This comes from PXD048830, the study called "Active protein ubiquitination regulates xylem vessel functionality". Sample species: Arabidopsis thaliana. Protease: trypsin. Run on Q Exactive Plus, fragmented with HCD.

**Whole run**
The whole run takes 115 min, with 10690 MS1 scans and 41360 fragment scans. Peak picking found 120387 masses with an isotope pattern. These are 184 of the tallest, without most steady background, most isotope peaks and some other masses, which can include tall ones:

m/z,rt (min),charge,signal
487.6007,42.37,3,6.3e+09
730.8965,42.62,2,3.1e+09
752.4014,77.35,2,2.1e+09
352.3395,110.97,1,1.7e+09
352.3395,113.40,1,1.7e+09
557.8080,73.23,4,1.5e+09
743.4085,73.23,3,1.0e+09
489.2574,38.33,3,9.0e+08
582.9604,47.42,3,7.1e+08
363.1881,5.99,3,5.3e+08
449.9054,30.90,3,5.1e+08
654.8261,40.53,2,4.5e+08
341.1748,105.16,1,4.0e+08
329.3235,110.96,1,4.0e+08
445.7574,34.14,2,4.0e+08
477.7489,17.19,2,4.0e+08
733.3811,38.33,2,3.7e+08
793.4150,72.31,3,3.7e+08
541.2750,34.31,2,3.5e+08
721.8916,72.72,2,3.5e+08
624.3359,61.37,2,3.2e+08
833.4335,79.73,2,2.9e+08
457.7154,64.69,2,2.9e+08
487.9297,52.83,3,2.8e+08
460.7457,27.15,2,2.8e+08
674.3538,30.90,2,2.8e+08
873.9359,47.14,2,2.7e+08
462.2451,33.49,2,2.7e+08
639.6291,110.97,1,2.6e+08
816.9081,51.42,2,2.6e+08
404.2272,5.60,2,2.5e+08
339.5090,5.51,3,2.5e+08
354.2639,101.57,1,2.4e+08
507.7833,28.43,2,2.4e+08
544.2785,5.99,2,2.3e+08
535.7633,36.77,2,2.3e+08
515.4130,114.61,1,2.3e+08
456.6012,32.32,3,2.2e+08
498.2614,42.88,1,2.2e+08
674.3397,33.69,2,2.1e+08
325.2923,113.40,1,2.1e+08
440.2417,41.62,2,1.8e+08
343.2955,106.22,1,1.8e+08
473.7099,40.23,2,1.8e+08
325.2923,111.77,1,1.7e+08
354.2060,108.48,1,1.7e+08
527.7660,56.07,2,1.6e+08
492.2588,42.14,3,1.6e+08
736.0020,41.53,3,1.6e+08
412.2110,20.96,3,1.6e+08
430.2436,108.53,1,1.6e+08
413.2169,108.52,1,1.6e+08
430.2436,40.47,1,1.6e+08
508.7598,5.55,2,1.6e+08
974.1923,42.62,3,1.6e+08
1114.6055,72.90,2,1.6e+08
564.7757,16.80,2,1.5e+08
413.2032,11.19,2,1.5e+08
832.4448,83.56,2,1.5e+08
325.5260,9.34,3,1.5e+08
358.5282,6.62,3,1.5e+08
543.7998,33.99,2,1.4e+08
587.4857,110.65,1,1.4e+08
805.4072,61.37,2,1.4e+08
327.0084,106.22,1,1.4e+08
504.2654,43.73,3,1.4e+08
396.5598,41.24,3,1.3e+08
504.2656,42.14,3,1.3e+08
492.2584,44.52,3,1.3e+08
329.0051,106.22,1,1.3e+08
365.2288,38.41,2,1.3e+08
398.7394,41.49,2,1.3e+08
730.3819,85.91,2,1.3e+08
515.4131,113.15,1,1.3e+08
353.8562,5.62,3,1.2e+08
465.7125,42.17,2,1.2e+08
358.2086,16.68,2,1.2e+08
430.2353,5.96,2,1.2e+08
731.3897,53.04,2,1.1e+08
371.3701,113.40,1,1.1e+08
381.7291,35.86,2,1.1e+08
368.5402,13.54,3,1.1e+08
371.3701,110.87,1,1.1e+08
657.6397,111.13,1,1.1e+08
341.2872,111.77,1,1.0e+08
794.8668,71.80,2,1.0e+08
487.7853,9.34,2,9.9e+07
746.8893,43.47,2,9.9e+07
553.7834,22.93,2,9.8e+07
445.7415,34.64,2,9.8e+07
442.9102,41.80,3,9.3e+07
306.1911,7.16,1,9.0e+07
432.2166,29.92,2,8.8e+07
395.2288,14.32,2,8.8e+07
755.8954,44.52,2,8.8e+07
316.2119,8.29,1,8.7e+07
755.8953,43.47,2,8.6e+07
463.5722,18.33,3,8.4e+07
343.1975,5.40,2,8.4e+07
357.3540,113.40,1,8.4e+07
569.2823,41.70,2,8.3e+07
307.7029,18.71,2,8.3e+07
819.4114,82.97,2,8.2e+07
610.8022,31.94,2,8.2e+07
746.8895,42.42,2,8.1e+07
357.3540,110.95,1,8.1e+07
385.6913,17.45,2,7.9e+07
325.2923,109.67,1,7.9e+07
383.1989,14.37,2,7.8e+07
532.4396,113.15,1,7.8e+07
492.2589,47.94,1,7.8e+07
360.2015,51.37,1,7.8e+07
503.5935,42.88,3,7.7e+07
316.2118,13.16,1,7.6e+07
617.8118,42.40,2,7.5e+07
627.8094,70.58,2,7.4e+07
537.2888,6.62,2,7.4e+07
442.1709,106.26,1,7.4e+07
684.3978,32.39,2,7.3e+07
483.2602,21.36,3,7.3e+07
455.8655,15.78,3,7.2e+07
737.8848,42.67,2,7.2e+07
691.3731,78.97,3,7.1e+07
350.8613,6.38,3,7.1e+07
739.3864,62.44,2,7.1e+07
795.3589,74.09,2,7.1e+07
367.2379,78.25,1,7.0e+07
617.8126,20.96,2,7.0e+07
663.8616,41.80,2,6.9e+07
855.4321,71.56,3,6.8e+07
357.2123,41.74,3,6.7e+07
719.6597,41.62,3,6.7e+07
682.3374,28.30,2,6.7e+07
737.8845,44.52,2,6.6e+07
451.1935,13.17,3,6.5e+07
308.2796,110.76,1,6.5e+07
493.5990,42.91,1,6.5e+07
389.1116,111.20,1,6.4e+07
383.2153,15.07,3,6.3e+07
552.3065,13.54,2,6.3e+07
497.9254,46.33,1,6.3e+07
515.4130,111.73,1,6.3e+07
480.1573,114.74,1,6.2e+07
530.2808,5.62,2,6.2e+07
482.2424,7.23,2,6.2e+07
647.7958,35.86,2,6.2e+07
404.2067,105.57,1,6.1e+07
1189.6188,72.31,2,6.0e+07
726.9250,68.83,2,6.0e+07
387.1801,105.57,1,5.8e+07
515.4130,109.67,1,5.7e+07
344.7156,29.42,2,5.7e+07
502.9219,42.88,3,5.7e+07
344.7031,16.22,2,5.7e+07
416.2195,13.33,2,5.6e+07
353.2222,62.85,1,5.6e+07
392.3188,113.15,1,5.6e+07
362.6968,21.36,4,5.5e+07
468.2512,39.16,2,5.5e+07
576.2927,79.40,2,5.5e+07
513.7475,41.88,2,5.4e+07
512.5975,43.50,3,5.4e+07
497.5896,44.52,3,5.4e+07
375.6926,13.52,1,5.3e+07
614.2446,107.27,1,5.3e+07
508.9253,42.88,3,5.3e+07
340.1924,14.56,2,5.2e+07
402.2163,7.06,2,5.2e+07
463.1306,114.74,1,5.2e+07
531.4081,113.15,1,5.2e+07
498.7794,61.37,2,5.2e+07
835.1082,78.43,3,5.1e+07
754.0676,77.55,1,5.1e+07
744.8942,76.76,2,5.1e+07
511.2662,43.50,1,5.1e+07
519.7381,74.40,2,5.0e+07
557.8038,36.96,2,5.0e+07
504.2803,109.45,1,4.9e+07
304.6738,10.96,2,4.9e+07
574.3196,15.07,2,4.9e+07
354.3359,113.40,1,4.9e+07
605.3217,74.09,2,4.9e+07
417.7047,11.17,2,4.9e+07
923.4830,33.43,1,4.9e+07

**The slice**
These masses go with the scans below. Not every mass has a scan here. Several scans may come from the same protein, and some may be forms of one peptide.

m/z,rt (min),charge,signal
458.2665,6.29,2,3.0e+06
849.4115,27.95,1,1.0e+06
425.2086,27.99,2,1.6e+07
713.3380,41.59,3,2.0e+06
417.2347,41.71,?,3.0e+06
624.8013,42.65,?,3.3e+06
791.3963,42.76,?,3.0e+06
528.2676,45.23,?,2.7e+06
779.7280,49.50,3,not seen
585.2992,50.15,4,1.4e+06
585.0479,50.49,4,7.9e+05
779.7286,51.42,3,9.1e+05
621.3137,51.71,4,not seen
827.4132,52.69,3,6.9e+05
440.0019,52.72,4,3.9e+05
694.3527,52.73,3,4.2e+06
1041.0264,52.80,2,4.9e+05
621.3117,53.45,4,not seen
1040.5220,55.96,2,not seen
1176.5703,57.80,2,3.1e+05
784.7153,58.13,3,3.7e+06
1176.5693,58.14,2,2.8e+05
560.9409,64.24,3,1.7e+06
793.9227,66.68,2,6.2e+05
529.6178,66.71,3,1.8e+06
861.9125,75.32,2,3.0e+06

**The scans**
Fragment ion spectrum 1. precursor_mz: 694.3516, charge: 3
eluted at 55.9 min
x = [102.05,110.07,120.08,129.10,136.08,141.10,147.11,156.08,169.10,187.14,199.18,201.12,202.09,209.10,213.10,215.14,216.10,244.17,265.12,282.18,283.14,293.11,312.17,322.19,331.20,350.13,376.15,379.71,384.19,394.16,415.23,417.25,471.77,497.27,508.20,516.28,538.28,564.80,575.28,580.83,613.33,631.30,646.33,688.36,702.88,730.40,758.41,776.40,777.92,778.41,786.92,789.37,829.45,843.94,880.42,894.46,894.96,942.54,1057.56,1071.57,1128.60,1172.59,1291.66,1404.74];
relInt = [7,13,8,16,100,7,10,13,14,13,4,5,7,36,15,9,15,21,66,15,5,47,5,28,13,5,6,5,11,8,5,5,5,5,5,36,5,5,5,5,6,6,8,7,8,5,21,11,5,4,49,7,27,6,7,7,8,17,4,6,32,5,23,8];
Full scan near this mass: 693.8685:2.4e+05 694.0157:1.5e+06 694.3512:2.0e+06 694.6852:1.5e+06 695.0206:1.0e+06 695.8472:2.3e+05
Putative IDs:
1. YETNPALYGELAK(+114.04)GQSPK selected as M+1 [confident]
Peaks accounted for: {"imm Y": 136.08, "a2": 265.12, "y14^2": 786.92, "b2": 293.11, "y5": 516.28, "y10": 1128.60, "y7": 829.45, "y11": 1291.66, "y6": 758.41, "y2": 244.17, "y8": 942.54, "y1-H2O": 129.10, "internal PAL": 282.18, "internal TN": 216.10, "internal PA": 169.10, "y3": 331.20, "internal TNPA": 384.19, "y1": 147.11, "y16^2 13C": 894.96, "y11^2": 646.33, "y12^2": 702.88, "b3": 394.16, "y12": 1404.74, "internal PA-CO": 141.10, "imm E": 102.05, "b7": 789.37, "y16^2": 894.46, "b3-H2O": 376.15, "internal PALYGE": 631.30, "y9": 1071.57, "y15^2": 843.94, "internal NPA": 283.14, "internal YGE": 350.13, "y14-H2O^2": 777.92, "y8^2": 471.77, "b4": 508.20, "y10^2": 564.80, "y6^2": 379.71, "y7^2": 415.23, "y14-NH3^2": 778.41}

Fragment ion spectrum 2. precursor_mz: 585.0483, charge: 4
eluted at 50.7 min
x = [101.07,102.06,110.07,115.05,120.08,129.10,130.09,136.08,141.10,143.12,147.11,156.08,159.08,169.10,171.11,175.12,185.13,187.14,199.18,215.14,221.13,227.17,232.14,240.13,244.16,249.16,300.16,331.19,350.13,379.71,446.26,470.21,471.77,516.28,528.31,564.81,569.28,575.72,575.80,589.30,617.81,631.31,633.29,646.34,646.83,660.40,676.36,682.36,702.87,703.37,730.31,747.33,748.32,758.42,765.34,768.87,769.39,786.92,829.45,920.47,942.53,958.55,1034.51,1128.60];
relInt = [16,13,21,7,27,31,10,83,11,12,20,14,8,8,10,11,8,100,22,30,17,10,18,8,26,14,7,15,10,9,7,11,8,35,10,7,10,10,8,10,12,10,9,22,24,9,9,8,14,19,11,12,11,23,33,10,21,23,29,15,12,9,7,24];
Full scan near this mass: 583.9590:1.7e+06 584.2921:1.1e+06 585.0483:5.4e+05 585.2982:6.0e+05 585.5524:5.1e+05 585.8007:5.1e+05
Putative IDs:
1. EKYETNPALYGELAK(+114.04)GQSPK [confident]
Peaks accounted for: {"imm Y": 136.08, "y5": 516.28, "b6": 765.34, "y1-H2O": 129.10, "y7": 829.45, "y2": 244.16, "y10": 1128.60, "y11^2 13C": 646.83, "y6": 758.42, "y14^2": 786.92, "y11^2": 646.34, "y1": 147.11, "y12^2 13C": 703.37, "y4-H2O^2": 221.13, "imm Q": 101.07, "y3": 331.19, "y12^2": 702.87, "a1": 102.06, "b6-H2O": 747.33, "y8": 942.53, "b6-NH3": 748.32, "internal PA-CO": 141.10, "y1-NH3": 130.09, "internal PALYGE": 631.31, "internal YGE": 350.13, "b5-H2O": 633.29, "y6^2": 379.71, "internal PA": 169.10, "internal AL": 185.13, "b2-H2O": 240.13, "y8^2": 471.77, "y10^2": 564.81}

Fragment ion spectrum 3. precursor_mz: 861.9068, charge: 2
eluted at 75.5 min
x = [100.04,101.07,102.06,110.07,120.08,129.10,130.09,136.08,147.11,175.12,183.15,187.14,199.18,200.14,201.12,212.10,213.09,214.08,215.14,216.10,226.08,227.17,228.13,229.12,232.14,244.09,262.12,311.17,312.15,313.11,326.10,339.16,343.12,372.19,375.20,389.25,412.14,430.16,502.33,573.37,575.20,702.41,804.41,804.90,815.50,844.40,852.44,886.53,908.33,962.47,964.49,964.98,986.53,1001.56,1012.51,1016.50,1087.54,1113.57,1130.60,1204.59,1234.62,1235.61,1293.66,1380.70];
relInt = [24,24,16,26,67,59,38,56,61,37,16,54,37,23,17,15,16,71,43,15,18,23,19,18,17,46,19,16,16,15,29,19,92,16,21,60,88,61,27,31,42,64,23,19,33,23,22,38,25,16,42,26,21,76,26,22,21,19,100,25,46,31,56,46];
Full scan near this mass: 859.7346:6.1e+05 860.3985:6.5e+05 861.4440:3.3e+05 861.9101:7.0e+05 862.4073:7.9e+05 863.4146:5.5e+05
Putative IDs:
1. (+42.01)-GNESYEDAIEALK(+114.04)K [fairly confident]
Peaks accounted for: {"y9": 1130.60, "b3": 343.12, "b4-H2O": 412.14, "y8": 1001.56, "b2": 214.08, "y5": 702.41, "b4": 430.16, "y1": 147.11, "y2": 389.25, "y1-H2O": 129.10, "y10": 1293.66, "imm Y": 136.08, "internal NE": 244.09, "y11": 1380.70, "b5-H2O": 575.20, "y1-NH3": 130.09, "y7": 886.53, "y6": 815.50, "y4": 573.37, "b3-NH3": 326.10, "y3": 502.33, "b8": 908.33, "b1": 100.04, "y9-NH3": 1113.57, "internal NE-H2O": 226.08, "imm E": 102.06, "internal NE-CO": 216.10}

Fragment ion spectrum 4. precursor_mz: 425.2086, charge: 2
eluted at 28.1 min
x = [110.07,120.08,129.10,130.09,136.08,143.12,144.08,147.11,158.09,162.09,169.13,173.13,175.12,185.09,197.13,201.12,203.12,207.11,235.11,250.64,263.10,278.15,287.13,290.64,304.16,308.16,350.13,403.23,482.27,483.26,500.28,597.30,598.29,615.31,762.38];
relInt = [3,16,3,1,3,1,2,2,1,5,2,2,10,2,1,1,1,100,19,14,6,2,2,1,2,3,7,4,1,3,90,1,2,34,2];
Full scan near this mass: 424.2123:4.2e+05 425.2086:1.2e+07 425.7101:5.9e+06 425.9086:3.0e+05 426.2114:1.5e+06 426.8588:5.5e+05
Putative IDs:
1. SFDPVER [confident]
Peaks accounted for: {"a2": 207.11, "y4": 500.28, "y5": 615.31, "b2": 235.11, "imm F": 120.08, "y4^2": 250.64, "y1": 175.12, "b3": 350.13, "internal FD": 263.10, "y3": 403.23, "y5^2": 308.16, "y4-NH3": 483.26, "y2": 304.16, "internal PV-CO": 169.13, "y5-NH3": 598.29, "y6": 762.38, "y2-NH3": 287.13, "internal PV": 197.13, "y4-H2O": 482.27, "y5-H2O": 597.30, "y1-NH3": 158.09}

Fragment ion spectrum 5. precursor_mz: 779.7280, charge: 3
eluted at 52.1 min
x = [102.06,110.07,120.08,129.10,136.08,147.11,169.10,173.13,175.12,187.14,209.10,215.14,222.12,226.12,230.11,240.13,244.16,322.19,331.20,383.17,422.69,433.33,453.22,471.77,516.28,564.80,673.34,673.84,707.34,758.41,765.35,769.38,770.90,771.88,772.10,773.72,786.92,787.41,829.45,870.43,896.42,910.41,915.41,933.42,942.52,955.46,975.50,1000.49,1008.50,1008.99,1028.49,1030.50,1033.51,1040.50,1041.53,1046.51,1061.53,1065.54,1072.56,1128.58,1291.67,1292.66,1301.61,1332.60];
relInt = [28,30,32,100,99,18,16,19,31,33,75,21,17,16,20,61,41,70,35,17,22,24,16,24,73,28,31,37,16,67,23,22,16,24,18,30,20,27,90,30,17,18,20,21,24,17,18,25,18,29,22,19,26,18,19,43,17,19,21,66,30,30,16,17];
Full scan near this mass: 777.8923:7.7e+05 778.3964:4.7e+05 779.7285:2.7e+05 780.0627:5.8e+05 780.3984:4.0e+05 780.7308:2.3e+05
Same neutral mass as scan 2, at another charge. The peaks in common include that scan's y5, y6, y7, y8, y8^2, y10, y10^2 and y14^2.
Putative IDs:
1. EKYETNPALYGELAK(+114.04)GQSPK [confident]
Peaks accounted for: {"y1-H2O": 129.10, "imm Y": 136.08, "y7": 829.45, "y5": 516.28, "y6": 758.41, "y10": 1128.58, "b2-H2O": 240.13, "b9": 1046.51, "y2": 244.16, "y3": 331.20, "prec-H2O^3": 773.72, "y11": 1291.67, "y10^2": 564.80, "a1": 102.06, "y8": 942.52, "y8^2": 471.77, "b6": 765.35, "b9-H2O": 1028.49, "b7-H2O^2": 422.69, "b8": 933.42, "b8-H2O": 915.41, "y14^2": 786.92, "y1": 147.11, "y18^2": 1040.50, "b6^2": 383.17, "internal PA": 169.10}

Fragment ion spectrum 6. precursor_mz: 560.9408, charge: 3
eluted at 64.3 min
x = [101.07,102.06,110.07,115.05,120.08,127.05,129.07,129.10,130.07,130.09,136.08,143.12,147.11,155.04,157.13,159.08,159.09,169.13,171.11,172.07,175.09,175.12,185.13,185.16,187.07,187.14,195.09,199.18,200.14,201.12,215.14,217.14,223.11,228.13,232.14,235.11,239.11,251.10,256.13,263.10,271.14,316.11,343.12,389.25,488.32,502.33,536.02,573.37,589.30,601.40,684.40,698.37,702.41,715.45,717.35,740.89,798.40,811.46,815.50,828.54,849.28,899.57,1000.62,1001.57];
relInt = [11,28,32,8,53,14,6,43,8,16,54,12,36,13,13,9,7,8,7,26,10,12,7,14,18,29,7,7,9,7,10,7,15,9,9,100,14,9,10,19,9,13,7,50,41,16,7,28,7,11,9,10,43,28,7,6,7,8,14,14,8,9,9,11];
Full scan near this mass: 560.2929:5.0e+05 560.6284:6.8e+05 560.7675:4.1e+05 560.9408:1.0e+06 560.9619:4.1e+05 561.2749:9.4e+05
Compared with scan 3, the neutral mass is about 42.00 Da lighter. Shared peaks include scan 3's y1, y2, y3, y4, y5, y6 and y8.
Putative IDs:
1. GNESYEDAIEALK(+114.04)K [confident]
Peaks accounted for: {"imm Y": 136.08, "y2": 389.25, "y1-H2O": 129.10, "y5": 702.41, "y1": 147.11, "imm E": 102.06, "y4": 573.37, "b2": 172.07, "y1-NH3": 130.09, "y3": 502.33, "y6": 815.50, "b2-NH3": 155.04, "internal EDA": 316.11, "y8": 1001.57, "y5-H2O": 684.40, "b8-NH3": 849.28}

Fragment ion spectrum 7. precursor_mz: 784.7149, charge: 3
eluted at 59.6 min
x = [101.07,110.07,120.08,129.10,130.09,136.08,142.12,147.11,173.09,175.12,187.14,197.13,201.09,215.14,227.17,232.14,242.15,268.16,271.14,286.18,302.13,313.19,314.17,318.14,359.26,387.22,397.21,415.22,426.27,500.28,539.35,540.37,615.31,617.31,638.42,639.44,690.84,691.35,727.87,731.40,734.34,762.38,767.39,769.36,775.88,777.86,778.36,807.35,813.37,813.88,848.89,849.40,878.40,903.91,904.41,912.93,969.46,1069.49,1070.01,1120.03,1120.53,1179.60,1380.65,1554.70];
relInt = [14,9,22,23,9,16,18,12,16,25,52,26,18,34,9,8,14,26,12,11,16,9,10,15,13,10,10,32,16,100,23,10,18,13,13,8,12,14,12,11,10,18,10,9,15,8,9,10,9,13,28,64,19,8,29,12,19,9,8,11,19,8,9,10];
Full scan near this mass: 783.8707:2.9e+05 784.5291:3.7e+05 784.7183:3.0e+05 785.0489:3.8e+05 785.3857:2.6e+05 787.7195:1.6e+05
Relative to scan 4, the neutral mass is about 1502.72 Da heavier. The peaks in common include that scan's y1, y4, y5 and y6.
Putative IDs:
1. ITAELQAASSSDSK(+114.04)SFDPVER [confident]
Peaks accounted for: {"y4": 500.28, "y7": 849.40, "a2": 187.14, "b2": 215.14, "b4": 415.22, "y16-NH3^2": 904.41, "y15^2": 848.89, "b3-H2O": 268.16, "b2-H2O": 197.13, "y1": 175.12, "imm F": 120.08, "y17^2": 969.46, "y20^2 13C": 1120.53, "y6": 762.38, "internal AE": 201.09, "y5": 615.31, "internal TAE": 302.13, "internal TA": 173.09, "internal LQ": 242.15, "imm Q": 101.07, "y14^2 13C": 813.88, "internal QAA": 271.14, "y16^2": 912.93, "y20^2": 1120.03, "b3": 286.18, "y13": 1554.70, "y12^2": 734.34, "b4-H2O": 397.21, "a4": 387.22, "internal AEL": 314.17, "y14^2": 813.37, "y19^2": 1069.49, "internal LQA": 313.19, "y13^2 13C": 778.36, "y11": 1380.65, "y16-H2O^2": 903.91, "y13^2": 777.86}

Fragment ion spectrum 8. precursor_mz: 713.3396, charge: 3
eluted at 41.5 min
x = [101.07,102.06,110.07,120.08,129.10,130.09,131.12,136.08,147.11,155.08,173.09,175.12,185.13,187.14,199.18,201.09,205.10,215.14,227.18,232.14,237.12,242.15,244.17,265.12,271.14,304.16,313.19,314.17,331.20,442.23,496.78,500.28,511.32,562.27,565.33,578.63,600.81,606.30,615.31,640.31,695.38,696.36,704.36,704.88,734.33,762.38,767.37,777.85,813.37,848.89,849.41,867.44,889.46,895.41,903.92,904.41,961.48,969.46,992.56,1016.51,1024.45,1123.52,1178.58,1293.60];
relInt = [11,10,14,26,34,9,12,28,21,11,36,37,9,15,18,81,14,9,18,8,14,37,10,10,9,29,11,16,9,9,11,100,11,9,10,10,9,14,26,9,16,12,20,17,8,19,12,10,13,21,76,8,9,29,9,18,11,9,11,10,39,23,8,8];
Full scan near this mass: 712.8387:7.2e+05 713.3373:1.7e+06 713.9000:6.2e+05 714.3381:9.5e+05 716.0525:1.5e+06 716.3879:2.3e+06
Compared with scan 7, this peptide measures about 214.13 Da lighter. Recurring here: that scan's y5, y6, y7, y12^2, y13^2, y14^2, y15^2 and y17^2. Shifted by that mass: that scan's b4 to 201.09 (b2 here).
Putative IDs:
1. AELQAASSSDSK(+114.04)SFDPVER [confident]
Peaks accounted for: {"y4": 500.28, "b2": 201.09, "y7": 849.41, "y1": 175.12, "internal LQ": 242.15, "a2": 173.09, "y2": 304.16, "y5": 615.31, "imm F": 120.08, "y15^2": 848.89, "y6": 762.38, "y16-NH3^2": 904.41, "b3": 314.17, "y14^2": 813.37, "internal LQA": 313.19, "imm Q": 101.07, "y13^2": 777.85, "imm E": 102.06, "y17^2": 969.46, "y16-H2O^2": 903.92, "internal QAA": 271.14, "b4": 442.23, "y9": 1178.58, "y10": 1293.60, "y12^2": 734.33}

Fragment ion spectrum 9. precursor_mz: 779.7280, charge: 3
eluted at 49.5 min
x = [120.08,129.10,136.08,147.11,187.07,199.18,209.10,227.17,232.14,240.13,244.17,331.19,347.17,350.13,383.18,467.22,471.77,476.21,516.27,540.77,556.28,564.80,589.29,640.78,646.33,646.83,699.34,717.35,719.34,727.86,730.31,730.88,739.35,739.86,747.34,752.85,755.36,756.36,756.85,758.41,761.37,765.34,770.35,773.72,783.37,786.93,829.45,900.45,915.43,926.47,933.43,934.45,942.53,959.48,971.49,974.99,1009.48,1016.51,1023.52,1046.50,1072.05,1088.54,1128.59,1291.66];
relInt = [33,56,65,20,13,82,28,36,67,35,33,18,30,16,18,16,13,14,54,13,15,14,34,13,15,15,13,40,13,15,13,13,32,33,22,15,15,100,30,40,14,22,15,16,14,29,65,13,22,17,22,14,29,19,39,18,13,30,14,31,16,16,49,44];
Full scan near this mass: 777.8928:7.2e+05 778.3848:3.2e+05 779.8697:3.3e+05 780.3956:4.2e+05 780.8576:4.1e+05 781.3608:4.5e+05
The same precursor as scan 5, but 3 min earlier. Recurring here: scan 5's y6, y7, y8, y8^2, y10, y10^2, y11 and y14^2.
Putative IDs:
1. EKYETNPALYGELAK(+114.04)GQSPK [confident]
Peaks accounted for: {"y7": 829.45, "imm Y": 136.08, "y1-H2O": 129.10, "y5": 516.27, "y10": 1128.59, "y11": 1291.66, "y6": 758.41, "b2-H2O": 240.13, "y2": 244.17, "b9": 1046.50, "y14^2": 786.93, "y8": 942.53, "b8": 933.43, "b6": 765.34, "b8-H2O": 915.43, "y1": 147.11, "y3": 331.19, "b8^2": 467.22, "internal YGE": 350.13, "prec-H2O^3": 773.72, "y10-NH3^2": 556.28, "y11^2 13C": 646.83, "y11^2": 646.33, "y10^2": 564.80, "y8^2": 471.77}

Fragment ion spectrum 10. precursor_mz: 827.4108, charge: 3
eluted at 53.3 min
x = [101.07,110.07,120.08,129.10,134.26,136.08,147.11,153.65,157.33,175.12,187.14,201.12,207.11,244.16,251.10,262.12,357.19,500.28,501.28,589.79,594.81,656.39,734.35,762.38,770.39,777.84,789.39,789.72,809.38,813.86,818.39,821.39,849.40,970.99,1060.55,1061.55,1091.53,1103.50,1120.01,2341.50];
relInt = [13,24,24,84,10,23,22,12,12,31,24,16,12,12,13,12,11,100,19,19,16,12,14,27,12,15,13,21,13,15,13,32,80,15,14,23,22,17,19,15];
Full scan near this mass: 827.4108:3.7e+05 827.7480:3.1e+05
Against scan 7, the neutral mass is about 128.09 Da heavier. The peaks in common include scan 7's y1, y4, y6, y7, y12^2 and y20^2.
Putative IDs:
1. KITAELQAASSSDSK(+114.04)SFDPVER [fairly confident]
Peaks accounted for: {"y4": 500.28, "y7": 849.40, "prec-H2O^3": 821.39, "y1": 175.12, "y6": 762.38, "imm F": 120.08, "y8": 1091.53, "y9^2": 589.79, "y20^2": 1120.01, "y13^2": 777.84, "y12^2": 734.35, "imm Q": 101.07, "b6": 656.39}

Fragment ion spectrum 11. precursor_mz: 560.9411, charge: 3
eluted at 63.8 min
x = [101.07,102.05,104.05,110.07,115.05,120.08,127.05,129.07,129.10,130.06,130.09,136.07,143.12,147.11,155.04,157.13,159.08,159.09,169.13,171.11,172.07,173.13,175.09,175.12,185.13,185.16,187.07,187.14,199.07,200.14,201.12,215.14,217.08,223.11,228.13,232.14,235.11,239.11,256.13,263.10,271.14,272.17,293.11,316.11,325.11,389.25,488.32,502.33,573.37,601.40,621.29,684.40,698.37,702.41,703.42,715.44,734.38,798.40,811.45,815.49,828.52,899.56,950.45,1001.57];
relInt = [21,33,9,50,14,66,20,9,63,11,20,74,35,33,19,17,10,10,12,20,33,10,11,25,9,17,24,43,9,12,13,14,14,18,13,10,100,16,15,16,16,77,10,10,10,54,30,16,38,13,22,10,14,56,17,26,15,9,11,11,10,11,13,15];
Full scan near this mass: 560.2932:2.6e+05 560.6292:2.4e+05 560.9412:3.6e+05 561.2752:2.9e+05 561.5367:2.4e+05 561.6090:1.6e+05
Same precursor as scan 6. The peaks in common include that scan's b2, y1, y2, y3, y4, y5 and y6.
Putative IDs:
1. GNESYEDAIEALK(+114.04)K [confident]
Peaks accounted for: {"imm Y": 136.07, "y1-H2O": 129.10, "y5": 702.41, "y2": 389.25, "y4": 573.37, "imm E": 102.05, "y1": 147.11, "b2": 172.07, "y1-NH3": 130.09, "b2-NH3": 155.04, "y3": 502.33, "y6": 815.49, "y5-H2O": 684.40, "internal EDA": 316.11}

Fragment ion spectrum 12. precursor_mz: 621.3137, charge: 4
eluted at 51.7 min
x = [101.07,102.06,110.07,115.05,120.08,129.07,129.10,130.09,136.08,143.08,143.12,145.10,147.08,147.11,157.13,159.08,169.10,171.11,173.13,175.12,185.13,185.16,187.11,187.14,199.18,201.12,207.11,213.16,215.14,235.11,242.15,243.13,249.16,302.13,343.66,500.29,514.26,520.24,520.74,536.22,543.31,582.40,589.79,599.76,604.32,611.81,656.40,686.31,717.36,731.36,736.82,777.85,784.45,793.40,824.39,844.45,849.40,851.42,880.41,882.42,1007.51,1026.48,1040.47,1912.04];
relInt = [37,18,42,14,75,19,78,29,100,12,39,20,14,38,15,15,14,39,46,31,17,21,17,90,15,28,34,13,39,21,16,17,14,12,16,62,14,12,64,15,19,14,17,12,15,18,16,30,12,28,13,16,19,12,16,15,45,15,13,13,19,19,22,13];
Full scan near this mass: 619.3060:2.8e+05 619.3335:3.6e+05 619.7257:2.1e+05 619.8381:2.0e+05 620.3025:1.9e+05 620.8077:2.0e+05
Putative IDs:
1. KITAELQAASSSDSK(+114.04)SFDPVER selected as M+2 [fairly confident]
Peaks accounted for: {"imm F": 120.08, "y4": 500.29, "y7": 849.40, "imm Q": 101.07, "y1": 175.12, "b7": 784.45, "b5": 543.31, "imm E": 102.06, "y9^2": 589.79, "b6": 656.40, "y13^2": 777.85, "b16-NH3^2": 851.42}

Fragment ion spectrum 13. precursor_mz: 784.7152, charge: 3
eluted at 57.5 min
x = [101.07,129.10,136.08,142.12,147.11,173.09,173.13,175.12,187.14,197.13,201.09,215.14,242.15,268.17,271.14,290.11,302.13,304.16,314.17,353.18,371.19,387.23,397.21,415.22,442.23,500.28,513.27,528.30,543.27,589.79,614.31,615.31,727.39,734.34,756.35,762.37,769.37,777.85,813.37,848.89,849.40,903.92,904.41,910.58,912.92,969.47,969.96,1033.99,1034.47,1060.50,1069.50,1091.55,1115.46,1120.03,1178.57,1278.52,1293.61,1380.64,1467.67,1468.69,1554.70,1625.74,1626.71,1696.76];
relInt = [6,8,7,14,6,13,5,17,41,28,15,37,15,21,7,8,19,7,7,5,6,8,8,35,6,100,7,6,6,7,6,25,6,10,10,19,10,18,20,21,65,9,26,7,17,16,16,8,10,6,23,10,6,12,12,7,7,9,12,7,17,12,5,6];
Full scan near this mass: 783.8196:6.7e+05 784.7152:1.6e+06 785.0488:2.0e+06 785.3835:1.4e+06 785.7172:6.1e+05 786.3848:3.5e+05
The same precursor as scan 7, but 2 min earlier. Recurring here: scan 7's y13, y13^2, y14^2, y15^2, y16^2, y17^2, y19^2 and y20^2.
Putative IDs:
1. ITAELQAASSSDSK(+114.04)SFDPVER [confident]
Peaks accounted for: {"y4": 500.28, "y7": 849.40, "a2": 187.14, "b2": 215.14, "b4": 415.22, "b2-H2O": 197.13, "y16-NH3^2": 904.41, "y5": 615.31, "y19^2": 1069.50, "y15^2": 848.89, "b3-H2O": 268.17, "y14^2": 813.37, "internal TAE": 302.13, "y6": 762.37, "y13^2": 777.85, "y1": 175.12, "y16^2": 912.92, "y13": 1554.70, "y17^2": 969.47, "internal AE": 201.09, "internal LQ": 242.15, "internal TA": 173.09, "y9": 1178.57, "y14": 1625.74, "y20^2": 1120.03, "y12": 1467.67, "y8": 1091.55, "y12^2": 734.34, "y16-H2O^2": 903.92, "y11": 1380.64, "b4-H2O": 397.21, "a4": 387.23, "y18^2": 1033.99, "y9^2": 589.79, "y2": 304.16, "y10": 1293.61, "internal AEL": 314.17, "internal QAA": 271.14, "imm Q": 101.07, "y15": 1696.76, "b5": 528.30, "b7": 727.39, "internal AELQ": 442.23, "y19-H2O^2": 1060.50, "internal ELQ": 371.19, "internal ELQ-H2O": 353.18}

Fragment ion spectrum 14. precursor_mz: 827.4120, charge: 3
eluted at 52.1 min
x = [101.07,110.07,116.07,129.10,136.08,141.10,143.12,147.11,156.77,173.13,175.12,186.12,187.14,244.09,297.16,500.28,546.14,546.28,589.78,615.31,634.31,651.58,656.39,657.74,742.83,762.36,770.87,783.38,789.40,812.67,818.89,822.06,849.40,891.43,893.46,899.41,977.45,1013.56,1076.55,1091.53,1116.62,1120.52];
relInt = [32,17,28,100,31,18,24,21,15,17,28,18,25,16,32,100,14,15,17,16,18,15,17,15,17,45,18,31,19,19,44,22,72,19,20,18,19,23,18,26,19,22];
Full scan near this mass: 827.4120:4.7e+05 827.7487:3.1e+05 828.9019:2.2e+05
Same precursor as scan 10. Shared peaks include that scan's b6, y1, y4, y6, y7, y8 and y9^2.
Putative IDs:
1. KITAELQAASSSDSK(+114.04)SFDPVER [fairly confident]
Peaks accounted for: {"y4": 500.28, "y7": 849.40, "y6": 762.36, "imm Q": 101.07, "y1": 175.12, "y8": 1091.53, "b10": 1013.56, "y9^2": 589.78, "b6": 656.39, "y5": 615.31, "y8^2": 546.28}

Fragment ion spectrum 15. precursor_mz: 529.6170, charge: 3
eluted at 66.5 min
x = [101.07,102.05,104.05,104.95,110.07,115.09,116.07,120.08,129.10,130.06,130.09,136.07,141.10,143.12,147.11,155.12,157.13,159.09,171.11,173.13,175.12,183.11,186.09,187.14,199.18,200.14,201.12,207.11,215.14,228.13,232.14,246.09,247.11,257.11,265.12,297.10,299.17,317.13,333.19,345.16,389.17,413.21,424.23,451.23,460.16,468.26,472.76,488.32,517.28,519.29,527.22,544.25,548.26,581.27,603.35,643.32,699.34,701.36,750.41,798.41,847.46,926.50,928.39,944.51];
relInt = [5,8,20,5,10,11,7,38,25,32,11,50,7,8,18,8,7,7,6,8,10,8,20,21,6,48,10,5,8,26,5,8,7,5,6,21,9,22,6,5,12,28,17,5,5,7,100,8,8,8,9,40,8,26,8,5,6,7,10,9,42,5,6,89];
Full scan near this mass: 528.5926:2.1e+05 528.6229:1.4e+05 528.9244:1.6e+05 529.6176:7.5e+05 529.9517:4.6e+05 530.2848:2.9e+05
Putative IDs:
1. NIANMVPPFDK(+114.04)VK [confident]
Peaks accounted for: {"y7^2": 472.76, "y7": 944.51, "a2": 200.14, "y6": 847.46, "b5": 544.25, "imm F": 120.08, "b4": 413.21, "b2": 228.13, "y1-H2O": 129.10, "internal ANM": 317.13, "internal AN": 186.09, "imm M": 104.05, "y1": 147.11, "y6^2": 424.23, "y1-NH3": 130.09, "y5": 750.41, "internal PPFDK(+114.04)V": 798.41, "b5-NH3": 527.22, "b3": 299.17, "internal NM": 246.09, "y3": 488.32, "y4": 603.35, "internal PFDK(+114.04)V": 701.36, "internal PPFDK(+114.04)": 699.34, "b6": 643.32, "internal NMV": 345.16, "y7-H2O": 926.50}

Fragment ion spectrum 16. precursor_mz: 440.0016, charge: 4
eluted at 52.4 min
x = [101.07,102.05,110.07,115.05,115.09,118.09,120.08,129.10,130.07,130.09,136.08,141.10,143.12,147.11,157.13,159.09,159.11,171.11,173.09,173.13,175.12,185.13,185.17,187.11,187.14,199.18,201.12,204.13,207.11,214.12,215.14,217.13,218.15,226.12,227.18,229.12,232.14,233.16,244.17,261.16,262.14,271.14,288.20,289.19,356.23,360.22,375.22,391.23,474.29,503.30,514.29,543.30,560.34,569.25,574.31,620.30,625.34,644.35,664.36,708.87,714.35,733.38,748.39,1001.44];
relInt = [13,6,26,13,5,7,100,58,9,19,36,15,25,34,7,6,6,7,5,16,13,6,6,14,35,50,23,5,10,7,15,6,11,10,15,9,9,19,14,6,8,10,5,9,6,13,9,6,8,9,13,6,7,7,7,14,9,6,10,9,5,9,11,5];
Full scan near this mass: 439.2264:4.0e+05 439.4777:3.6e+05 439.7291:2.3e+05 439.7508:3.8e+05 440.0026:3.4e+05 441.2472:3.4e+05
Putative IDs:
1. LLIEK(+114.04)DDLKDVAAAK selected as M+1 [tentative]
2. LLIEKDDLK(+114.04)DVAAAK selected as M+1 [doubtful]
Same sequence; the site is what is uncertain.
Fragments explained for the first candidate: {"y1-H2O": 129.10, "a2": 199.18, "y1": 147.11, "y2-NH3": 201.12, "y1-NH3": 130.09, "b2": 227.18, "y4": 360.22, "y2": 218.15, "y12^2": 708.87, "y3": 289.19, "internal AAA": 214.12, "y6": 574.31, "y11^2": 644.35, "imm E": 102.05}

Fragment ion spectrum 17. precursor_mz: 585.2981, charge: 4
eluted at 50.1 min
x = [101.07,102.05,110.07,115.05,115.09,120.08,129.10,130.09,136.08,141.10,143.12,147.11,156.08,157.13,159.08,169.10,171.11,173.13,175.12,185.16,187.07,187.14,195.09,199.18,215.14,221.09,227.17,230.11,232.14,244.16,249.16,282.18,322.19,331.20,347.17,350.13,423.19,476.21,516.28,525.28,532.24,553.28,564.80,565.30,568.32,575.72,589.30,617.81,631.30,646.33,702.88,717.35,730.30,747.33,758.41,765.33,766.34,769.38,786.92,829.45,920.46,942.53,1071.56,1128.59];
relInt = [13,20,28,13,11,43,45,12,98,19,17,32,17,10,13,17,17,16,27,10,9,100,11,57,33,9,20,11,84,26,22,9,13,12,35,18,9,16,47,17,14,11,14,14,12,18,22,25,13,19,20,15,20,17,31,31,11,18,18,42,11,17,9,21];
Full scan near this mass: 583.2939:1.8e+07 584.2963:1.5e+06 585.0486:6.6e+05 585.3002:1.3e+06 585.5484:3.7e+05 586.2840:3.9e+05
Putative IDs:
1. EKYETNPALYGELAK(+114.04)GQSPK selected as M+1 [confident]
Peaks accounted for: {"imm Y": 136.08, "y5": 516.28, "y1-H2O": 129.10, "y7": 829.45, "y1": 147.11, "y6": 758.41, "y2": 244.16, "y10": 1128.59, "a1": 102.05, "y12^2": 702.88, "y11^2": 646.33, "y14^2": 786.92, "internal YGE": 350.13, "b6-H2O": 747.33, "y8": 942.53, "b4-H2O": 532.24, "y10^2 13C": 565.30, "y10^2": 564.80, "internal PALYGE": 631.30, "imm Q": 101.07, "y3": 331.20, "y1-NH3": 130.09, "internal PAL": 282.18}

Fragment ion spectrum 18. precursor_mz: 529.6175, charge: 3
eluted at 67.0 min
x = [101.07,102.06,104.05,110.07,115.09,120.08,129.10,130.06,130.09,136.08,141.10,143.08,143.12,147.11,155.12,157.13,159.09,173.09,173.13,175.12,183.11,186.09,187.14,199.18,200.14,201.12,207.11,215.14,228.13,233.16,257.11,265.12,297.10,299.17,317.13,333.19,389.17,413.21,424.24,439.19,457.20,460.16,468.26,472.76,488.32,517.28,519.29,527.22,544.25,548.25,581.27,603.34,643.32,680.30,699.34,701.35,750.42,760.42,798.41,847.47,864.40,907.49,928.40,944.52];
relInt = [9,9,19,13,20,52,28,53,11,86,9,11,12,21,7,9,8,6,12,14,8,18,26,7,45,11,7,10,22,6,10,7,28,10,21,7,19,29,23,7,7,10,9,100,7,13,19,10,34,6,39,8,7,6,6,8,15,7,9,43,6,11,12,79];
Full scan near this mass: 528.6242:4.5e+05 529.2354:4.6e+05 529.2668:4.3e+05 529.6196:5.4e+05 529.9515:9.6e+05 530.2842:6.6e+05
The same precursor as scan 15. Shared peaks include scan 15's y1, y3, y4, y5, y6, y6^2, y7 and y7^2.
Putative IDs:
1. NIANMVPPFDK(+114.04)VK [confident]
Peaks accounted for: {"y7^2": 472.76, "y7": 944.52, "imm F": 120.08, "a2": 200.14, "y6": 847.47, "b5": 544.25, "b4": 413.21, "y1-H2O": 129.10, "y6^2": 424.24, "b2": 228.13, "y1": 147.11, "internal ANM": 317.13, "imm M": 104.05, "internal AN": 186.09, "y5": 750.42, "y1-NH3": 130.09, "b3": 299.17, "b5-NH3": 527.22, "internal PPFDK(+114.04)V": 798.41, "y4": 603.34, "internal PPFD": 457.20, "b6": 643.32, "y3": 488.32, "internal PPFDK(+114.04)": 699.34}

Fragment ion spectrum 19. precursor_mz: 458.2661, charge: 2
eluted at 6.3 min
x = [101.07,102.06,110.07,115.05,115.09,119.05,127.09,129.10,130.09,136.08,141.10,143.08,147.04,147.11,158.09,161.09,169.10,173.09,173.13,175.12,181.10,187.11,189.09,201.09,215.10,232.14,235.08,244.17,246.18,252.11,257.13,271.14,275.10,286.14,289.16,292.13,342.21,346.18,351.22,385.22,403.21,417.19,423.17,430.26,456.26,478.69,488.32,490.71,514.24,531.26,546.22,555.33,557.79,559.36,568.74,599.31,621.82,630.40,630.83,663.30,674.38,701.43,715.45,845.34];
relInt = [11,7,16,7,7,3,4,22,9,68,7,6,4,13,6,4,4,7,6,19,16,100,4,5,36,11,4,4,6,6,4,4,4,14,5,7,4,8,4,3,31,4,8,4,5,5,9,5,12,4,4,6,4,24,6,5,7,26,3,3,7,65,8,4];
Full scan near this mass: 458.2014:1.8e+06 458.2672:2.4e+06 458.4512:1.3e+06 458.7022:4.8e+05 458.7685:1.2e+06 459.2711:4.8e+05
Putative IDs:
1. DVAAAK(+114.04)VK [confident]
Peaks accounted for: {"a2": 187.11, "y6": 701.43, "b2": 215.10, "y5": 630.40, "y4": 559.36, "y1-H2O": 129.10, "b3": 286.14, "y1": 147.11, "y1-NH3": 130.09, "y3": 488.32, "internal AA-CO": 115.09, "internal AA": 143.08, "y2": 246.18, "internal AAAK(+114.04)": 456.26, "y6^2": 351.22, "internal K(+114.04)V": 342.21, "b7^2": 385.22}

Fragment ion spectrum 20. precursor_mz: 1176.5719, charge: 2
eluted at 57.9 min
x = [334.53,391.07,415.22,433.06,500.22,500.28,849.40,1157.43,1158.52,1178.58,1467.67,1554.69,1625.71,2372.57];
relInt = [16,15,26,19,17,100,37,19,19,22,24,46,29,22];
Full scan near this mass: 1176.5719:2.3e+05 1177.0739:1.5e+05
The same neutral mass as scan 13, at another charge and at about the same time. The peaks in common include scan 13's b4, y4, y7, y9, y12, y13 and y14.
Putative IDs:
1. ITAELQAASSSDSK(+114.04)SFDPVER [fairly confident]
Peaks accounted for: {"y4": 500.28, "y13": 1554.69, "y7": 849.40, "y14": 1625.71, "b4": 415.22, "y12": 1467.67, "y9": 1178.58}

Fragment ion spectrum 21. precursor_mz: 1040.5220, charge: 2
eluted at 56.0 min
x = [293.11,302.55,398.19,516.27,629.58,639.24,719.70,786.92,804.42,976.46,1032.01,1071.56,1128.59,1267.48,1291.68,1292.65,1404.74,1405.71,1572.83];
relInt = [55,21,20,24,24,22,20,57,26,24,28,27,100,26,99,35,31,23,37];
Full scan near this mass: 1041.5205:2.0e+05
Compared with scan 5, the neutral mass is about 257.13 Da lighter. Recurring here: that scan's y5, y10 and y14^2.
Putative IDs:
1. YETNPALYGELAK(+114.04)GQSPK [fairly confident]
Peaks accounted for: {"y10": 1128.59, "y14^2": 786.92, "b2": 293.11, "y14": 1572.83, "y12": 1404.74, "prec-NH3^2": 1032.01, "y9": 1071.56, "y5": 516.27}

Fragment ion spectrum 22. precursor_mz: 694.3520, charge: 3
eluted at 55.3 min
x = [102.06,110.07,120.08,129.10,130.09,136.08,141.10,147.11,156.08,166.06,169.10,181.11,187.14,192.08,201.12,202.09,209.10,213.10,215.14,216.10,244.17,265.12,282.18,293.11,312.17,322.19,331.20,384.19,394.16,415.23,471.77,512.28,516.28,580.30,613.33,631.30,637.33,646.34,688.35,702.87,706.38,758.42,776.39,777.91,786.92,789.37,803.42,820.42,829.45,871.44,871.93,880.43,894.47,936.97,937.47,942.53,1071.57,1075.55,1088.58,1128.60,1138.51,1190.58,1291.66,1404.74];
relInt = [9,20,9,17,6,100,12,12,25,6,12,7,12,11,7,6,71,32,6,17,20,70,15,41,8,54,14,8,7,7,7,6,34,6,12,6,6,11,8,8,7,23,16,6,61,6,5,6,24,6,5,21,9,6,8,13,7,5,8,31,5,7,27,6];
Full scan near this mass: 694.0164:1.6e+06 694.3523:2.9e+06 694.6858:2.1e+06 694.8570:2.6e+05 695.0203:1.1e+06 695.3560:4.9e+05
Putative IDs:
1. YETNPALYGELAK(+114.04)GQSPK selected as M+1 [confident]
Peaks accounted for: {"imm Y": 136.08, "a2": 265.12, "y14^2": 786.92, "b2": 293.11, "y5": 516.28, "y10": 1128.60, "y11": 1291.66, "y7": 829.45, "y6": 758.42, "y2": 244.17, "y1-H2O": 129.10, "internal TN": 216.10, "internal PAL": 282.18, "y3": 331.20, "y8": 942.53, "internal PA-CO": 141.10, "internal PA": 169.10, "y1": 147.11, "y11^2": 646.34, "imm E": 102.06, "y16^2": 894.47, "internal TNPA": 384.19, "prec-NH3^3": 688.35, "y12^2": 702.87, "y7^2": 415.23, "b3": 394.16, "y8^2": 471.77, "y9": 1071.57, "b7": 789.37, "internal PALYGE": 631.30, "y14-H2O^2": 777.91, "y12": 1404.74, "y1-NH3": 130.09, "y11-H2O^2": 637.33, "b10": 1138.51}

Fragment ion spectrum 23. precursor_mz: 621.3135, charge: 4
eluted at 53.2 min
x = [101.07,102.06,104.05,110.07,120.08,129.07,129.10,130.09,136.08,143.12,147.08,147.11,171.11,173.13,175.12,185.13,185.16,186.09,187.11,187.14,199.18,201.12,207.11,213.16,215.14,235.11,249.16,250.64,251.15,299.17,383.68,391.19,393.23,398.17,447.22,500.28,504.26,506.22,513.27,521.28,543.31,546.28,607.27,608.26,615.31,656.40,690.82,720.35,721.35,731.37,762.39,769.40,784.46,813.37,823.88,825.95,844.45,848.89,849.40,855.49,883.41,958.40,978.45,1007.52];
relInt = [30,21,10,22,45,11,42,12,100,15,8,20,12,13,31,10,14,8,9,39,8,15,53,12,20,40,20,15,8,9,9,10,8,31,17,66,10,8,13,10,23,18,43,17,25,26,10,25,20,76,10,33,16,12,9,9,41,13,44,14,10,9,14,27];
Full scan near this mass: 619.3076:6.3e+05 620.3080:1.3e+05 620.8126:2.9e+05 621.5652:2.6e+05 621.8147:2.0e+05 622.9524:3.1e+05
Putative IDs:
1. KITAELQAASSSDSK(+114.04)SFDPVER selected as M+2 [confident]
Peaks accounted for: {"y4": 500.28, "imm F": 120.08, "y7": 849.40, "y1": 175.12, "imm Q": 101.07, "b6": 656.40, "y5": 615.31, "b5": 543.31, "imm E": 102.06, "y8^2": 546.28, "b7": 784.46, "y4^2": 250.64, "b8": 855.49, "y15^2": 848.89, "y14^2": 813.37, "y6": 762.39, "y11^2": 690.82}

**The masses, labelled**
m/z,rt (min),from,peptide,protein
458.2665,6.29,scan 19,DVAAAK(+114.04)VK,BCA2
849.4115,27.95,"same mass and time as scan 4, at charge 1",SFDPVER,BCA2
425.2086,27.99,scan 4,SFDPVER,BCA2
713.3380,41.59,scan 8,AELQAASSSDSK(+114.04)SFDPVER,BCA2
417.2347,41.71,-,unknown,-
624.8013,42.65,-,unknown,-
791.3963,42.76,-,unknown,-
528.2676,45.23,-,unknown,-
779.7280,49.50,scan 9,EKYETNPALYGELAK(+114.04)GQSPK,BCA2 (or a close relative)
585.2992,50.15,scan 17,EKYETNPALYGELAK(+114.04)GQSPK selected as M+1,BCA2 (or a close relative)
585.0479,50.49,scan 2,EKYETNPALYGELAK(+114.04)GQSPK,BCA2 (or a close relative)
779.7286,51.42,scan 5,EKYETNPALYGELAK(+114.04)GQSPK,BCA2 (or a close relative)
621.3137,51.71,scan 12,KITAELQAASSSDSK(+114.04)SFDPVER selected as M+2,BCA2
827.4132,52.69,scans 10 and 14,KITAELQAASSSDSK(+114.04)SFDPVER,BCA2
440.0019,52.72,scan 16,LLIEK(+114.04)DDLKDVAAAK selected as M+1 (site uncertain),BCA2
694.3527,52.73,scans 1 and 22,YETNPALYGELAK(+114.04)GQSPK selected as M+1,BCA2 (or a close relative)
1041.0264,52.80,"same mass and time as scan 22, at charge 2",YETNPALYGELAK(+114.04)GQSPK selected as M+1,BCA2 (or a close relative)
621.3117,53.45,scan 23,KITAELQAASSSDSK(+114.04)SFDPVER selected as M+2,BCA2
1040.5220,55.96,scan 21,YETNPALYGELAK(+114.04)GQSPK,BCA2 (or a close relative)
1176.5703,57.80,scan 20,ITAELQAASSSDSK(+114.04)SFDPVER,BCA2
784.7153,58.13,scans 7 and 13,ITAELQAASSSDSK(+114.04)SFDPVER,BCA2
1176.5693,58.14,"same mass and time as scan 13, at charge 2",ITAELQAASSSDSK(+114.04)SFDPVER,BCA2
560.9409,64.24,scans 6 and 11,GNESYEDAIEALK(+114.04)K,BCA2
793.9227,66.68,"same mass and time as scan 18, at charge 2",NIANMVPPFDK(+114.04)VK,BCA2 (or a close relative)
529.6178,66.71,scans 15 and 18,NIANMVPPFDK(+114.04)VK,BCA2 (or a close relative)
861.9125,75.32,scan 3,(+42.01)-GNESYEDAIEALK(+114.04)K,BCA2

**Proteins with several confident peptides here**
- Scans 1, 2, 3, 4, 5, 6, 7, 8, 9, 10, 11, 12, 13, 14, 15, 16, 17, 18, 19, 20, 21, 22 and 23: 10 peptides of Beta carbonic anhydrase 2, chloroplastic (BCA2, P42737). These scans cover residues 74-126, 137-156 and 185-197 of its 331 residues. 3 of the peptides could also come from a close relative.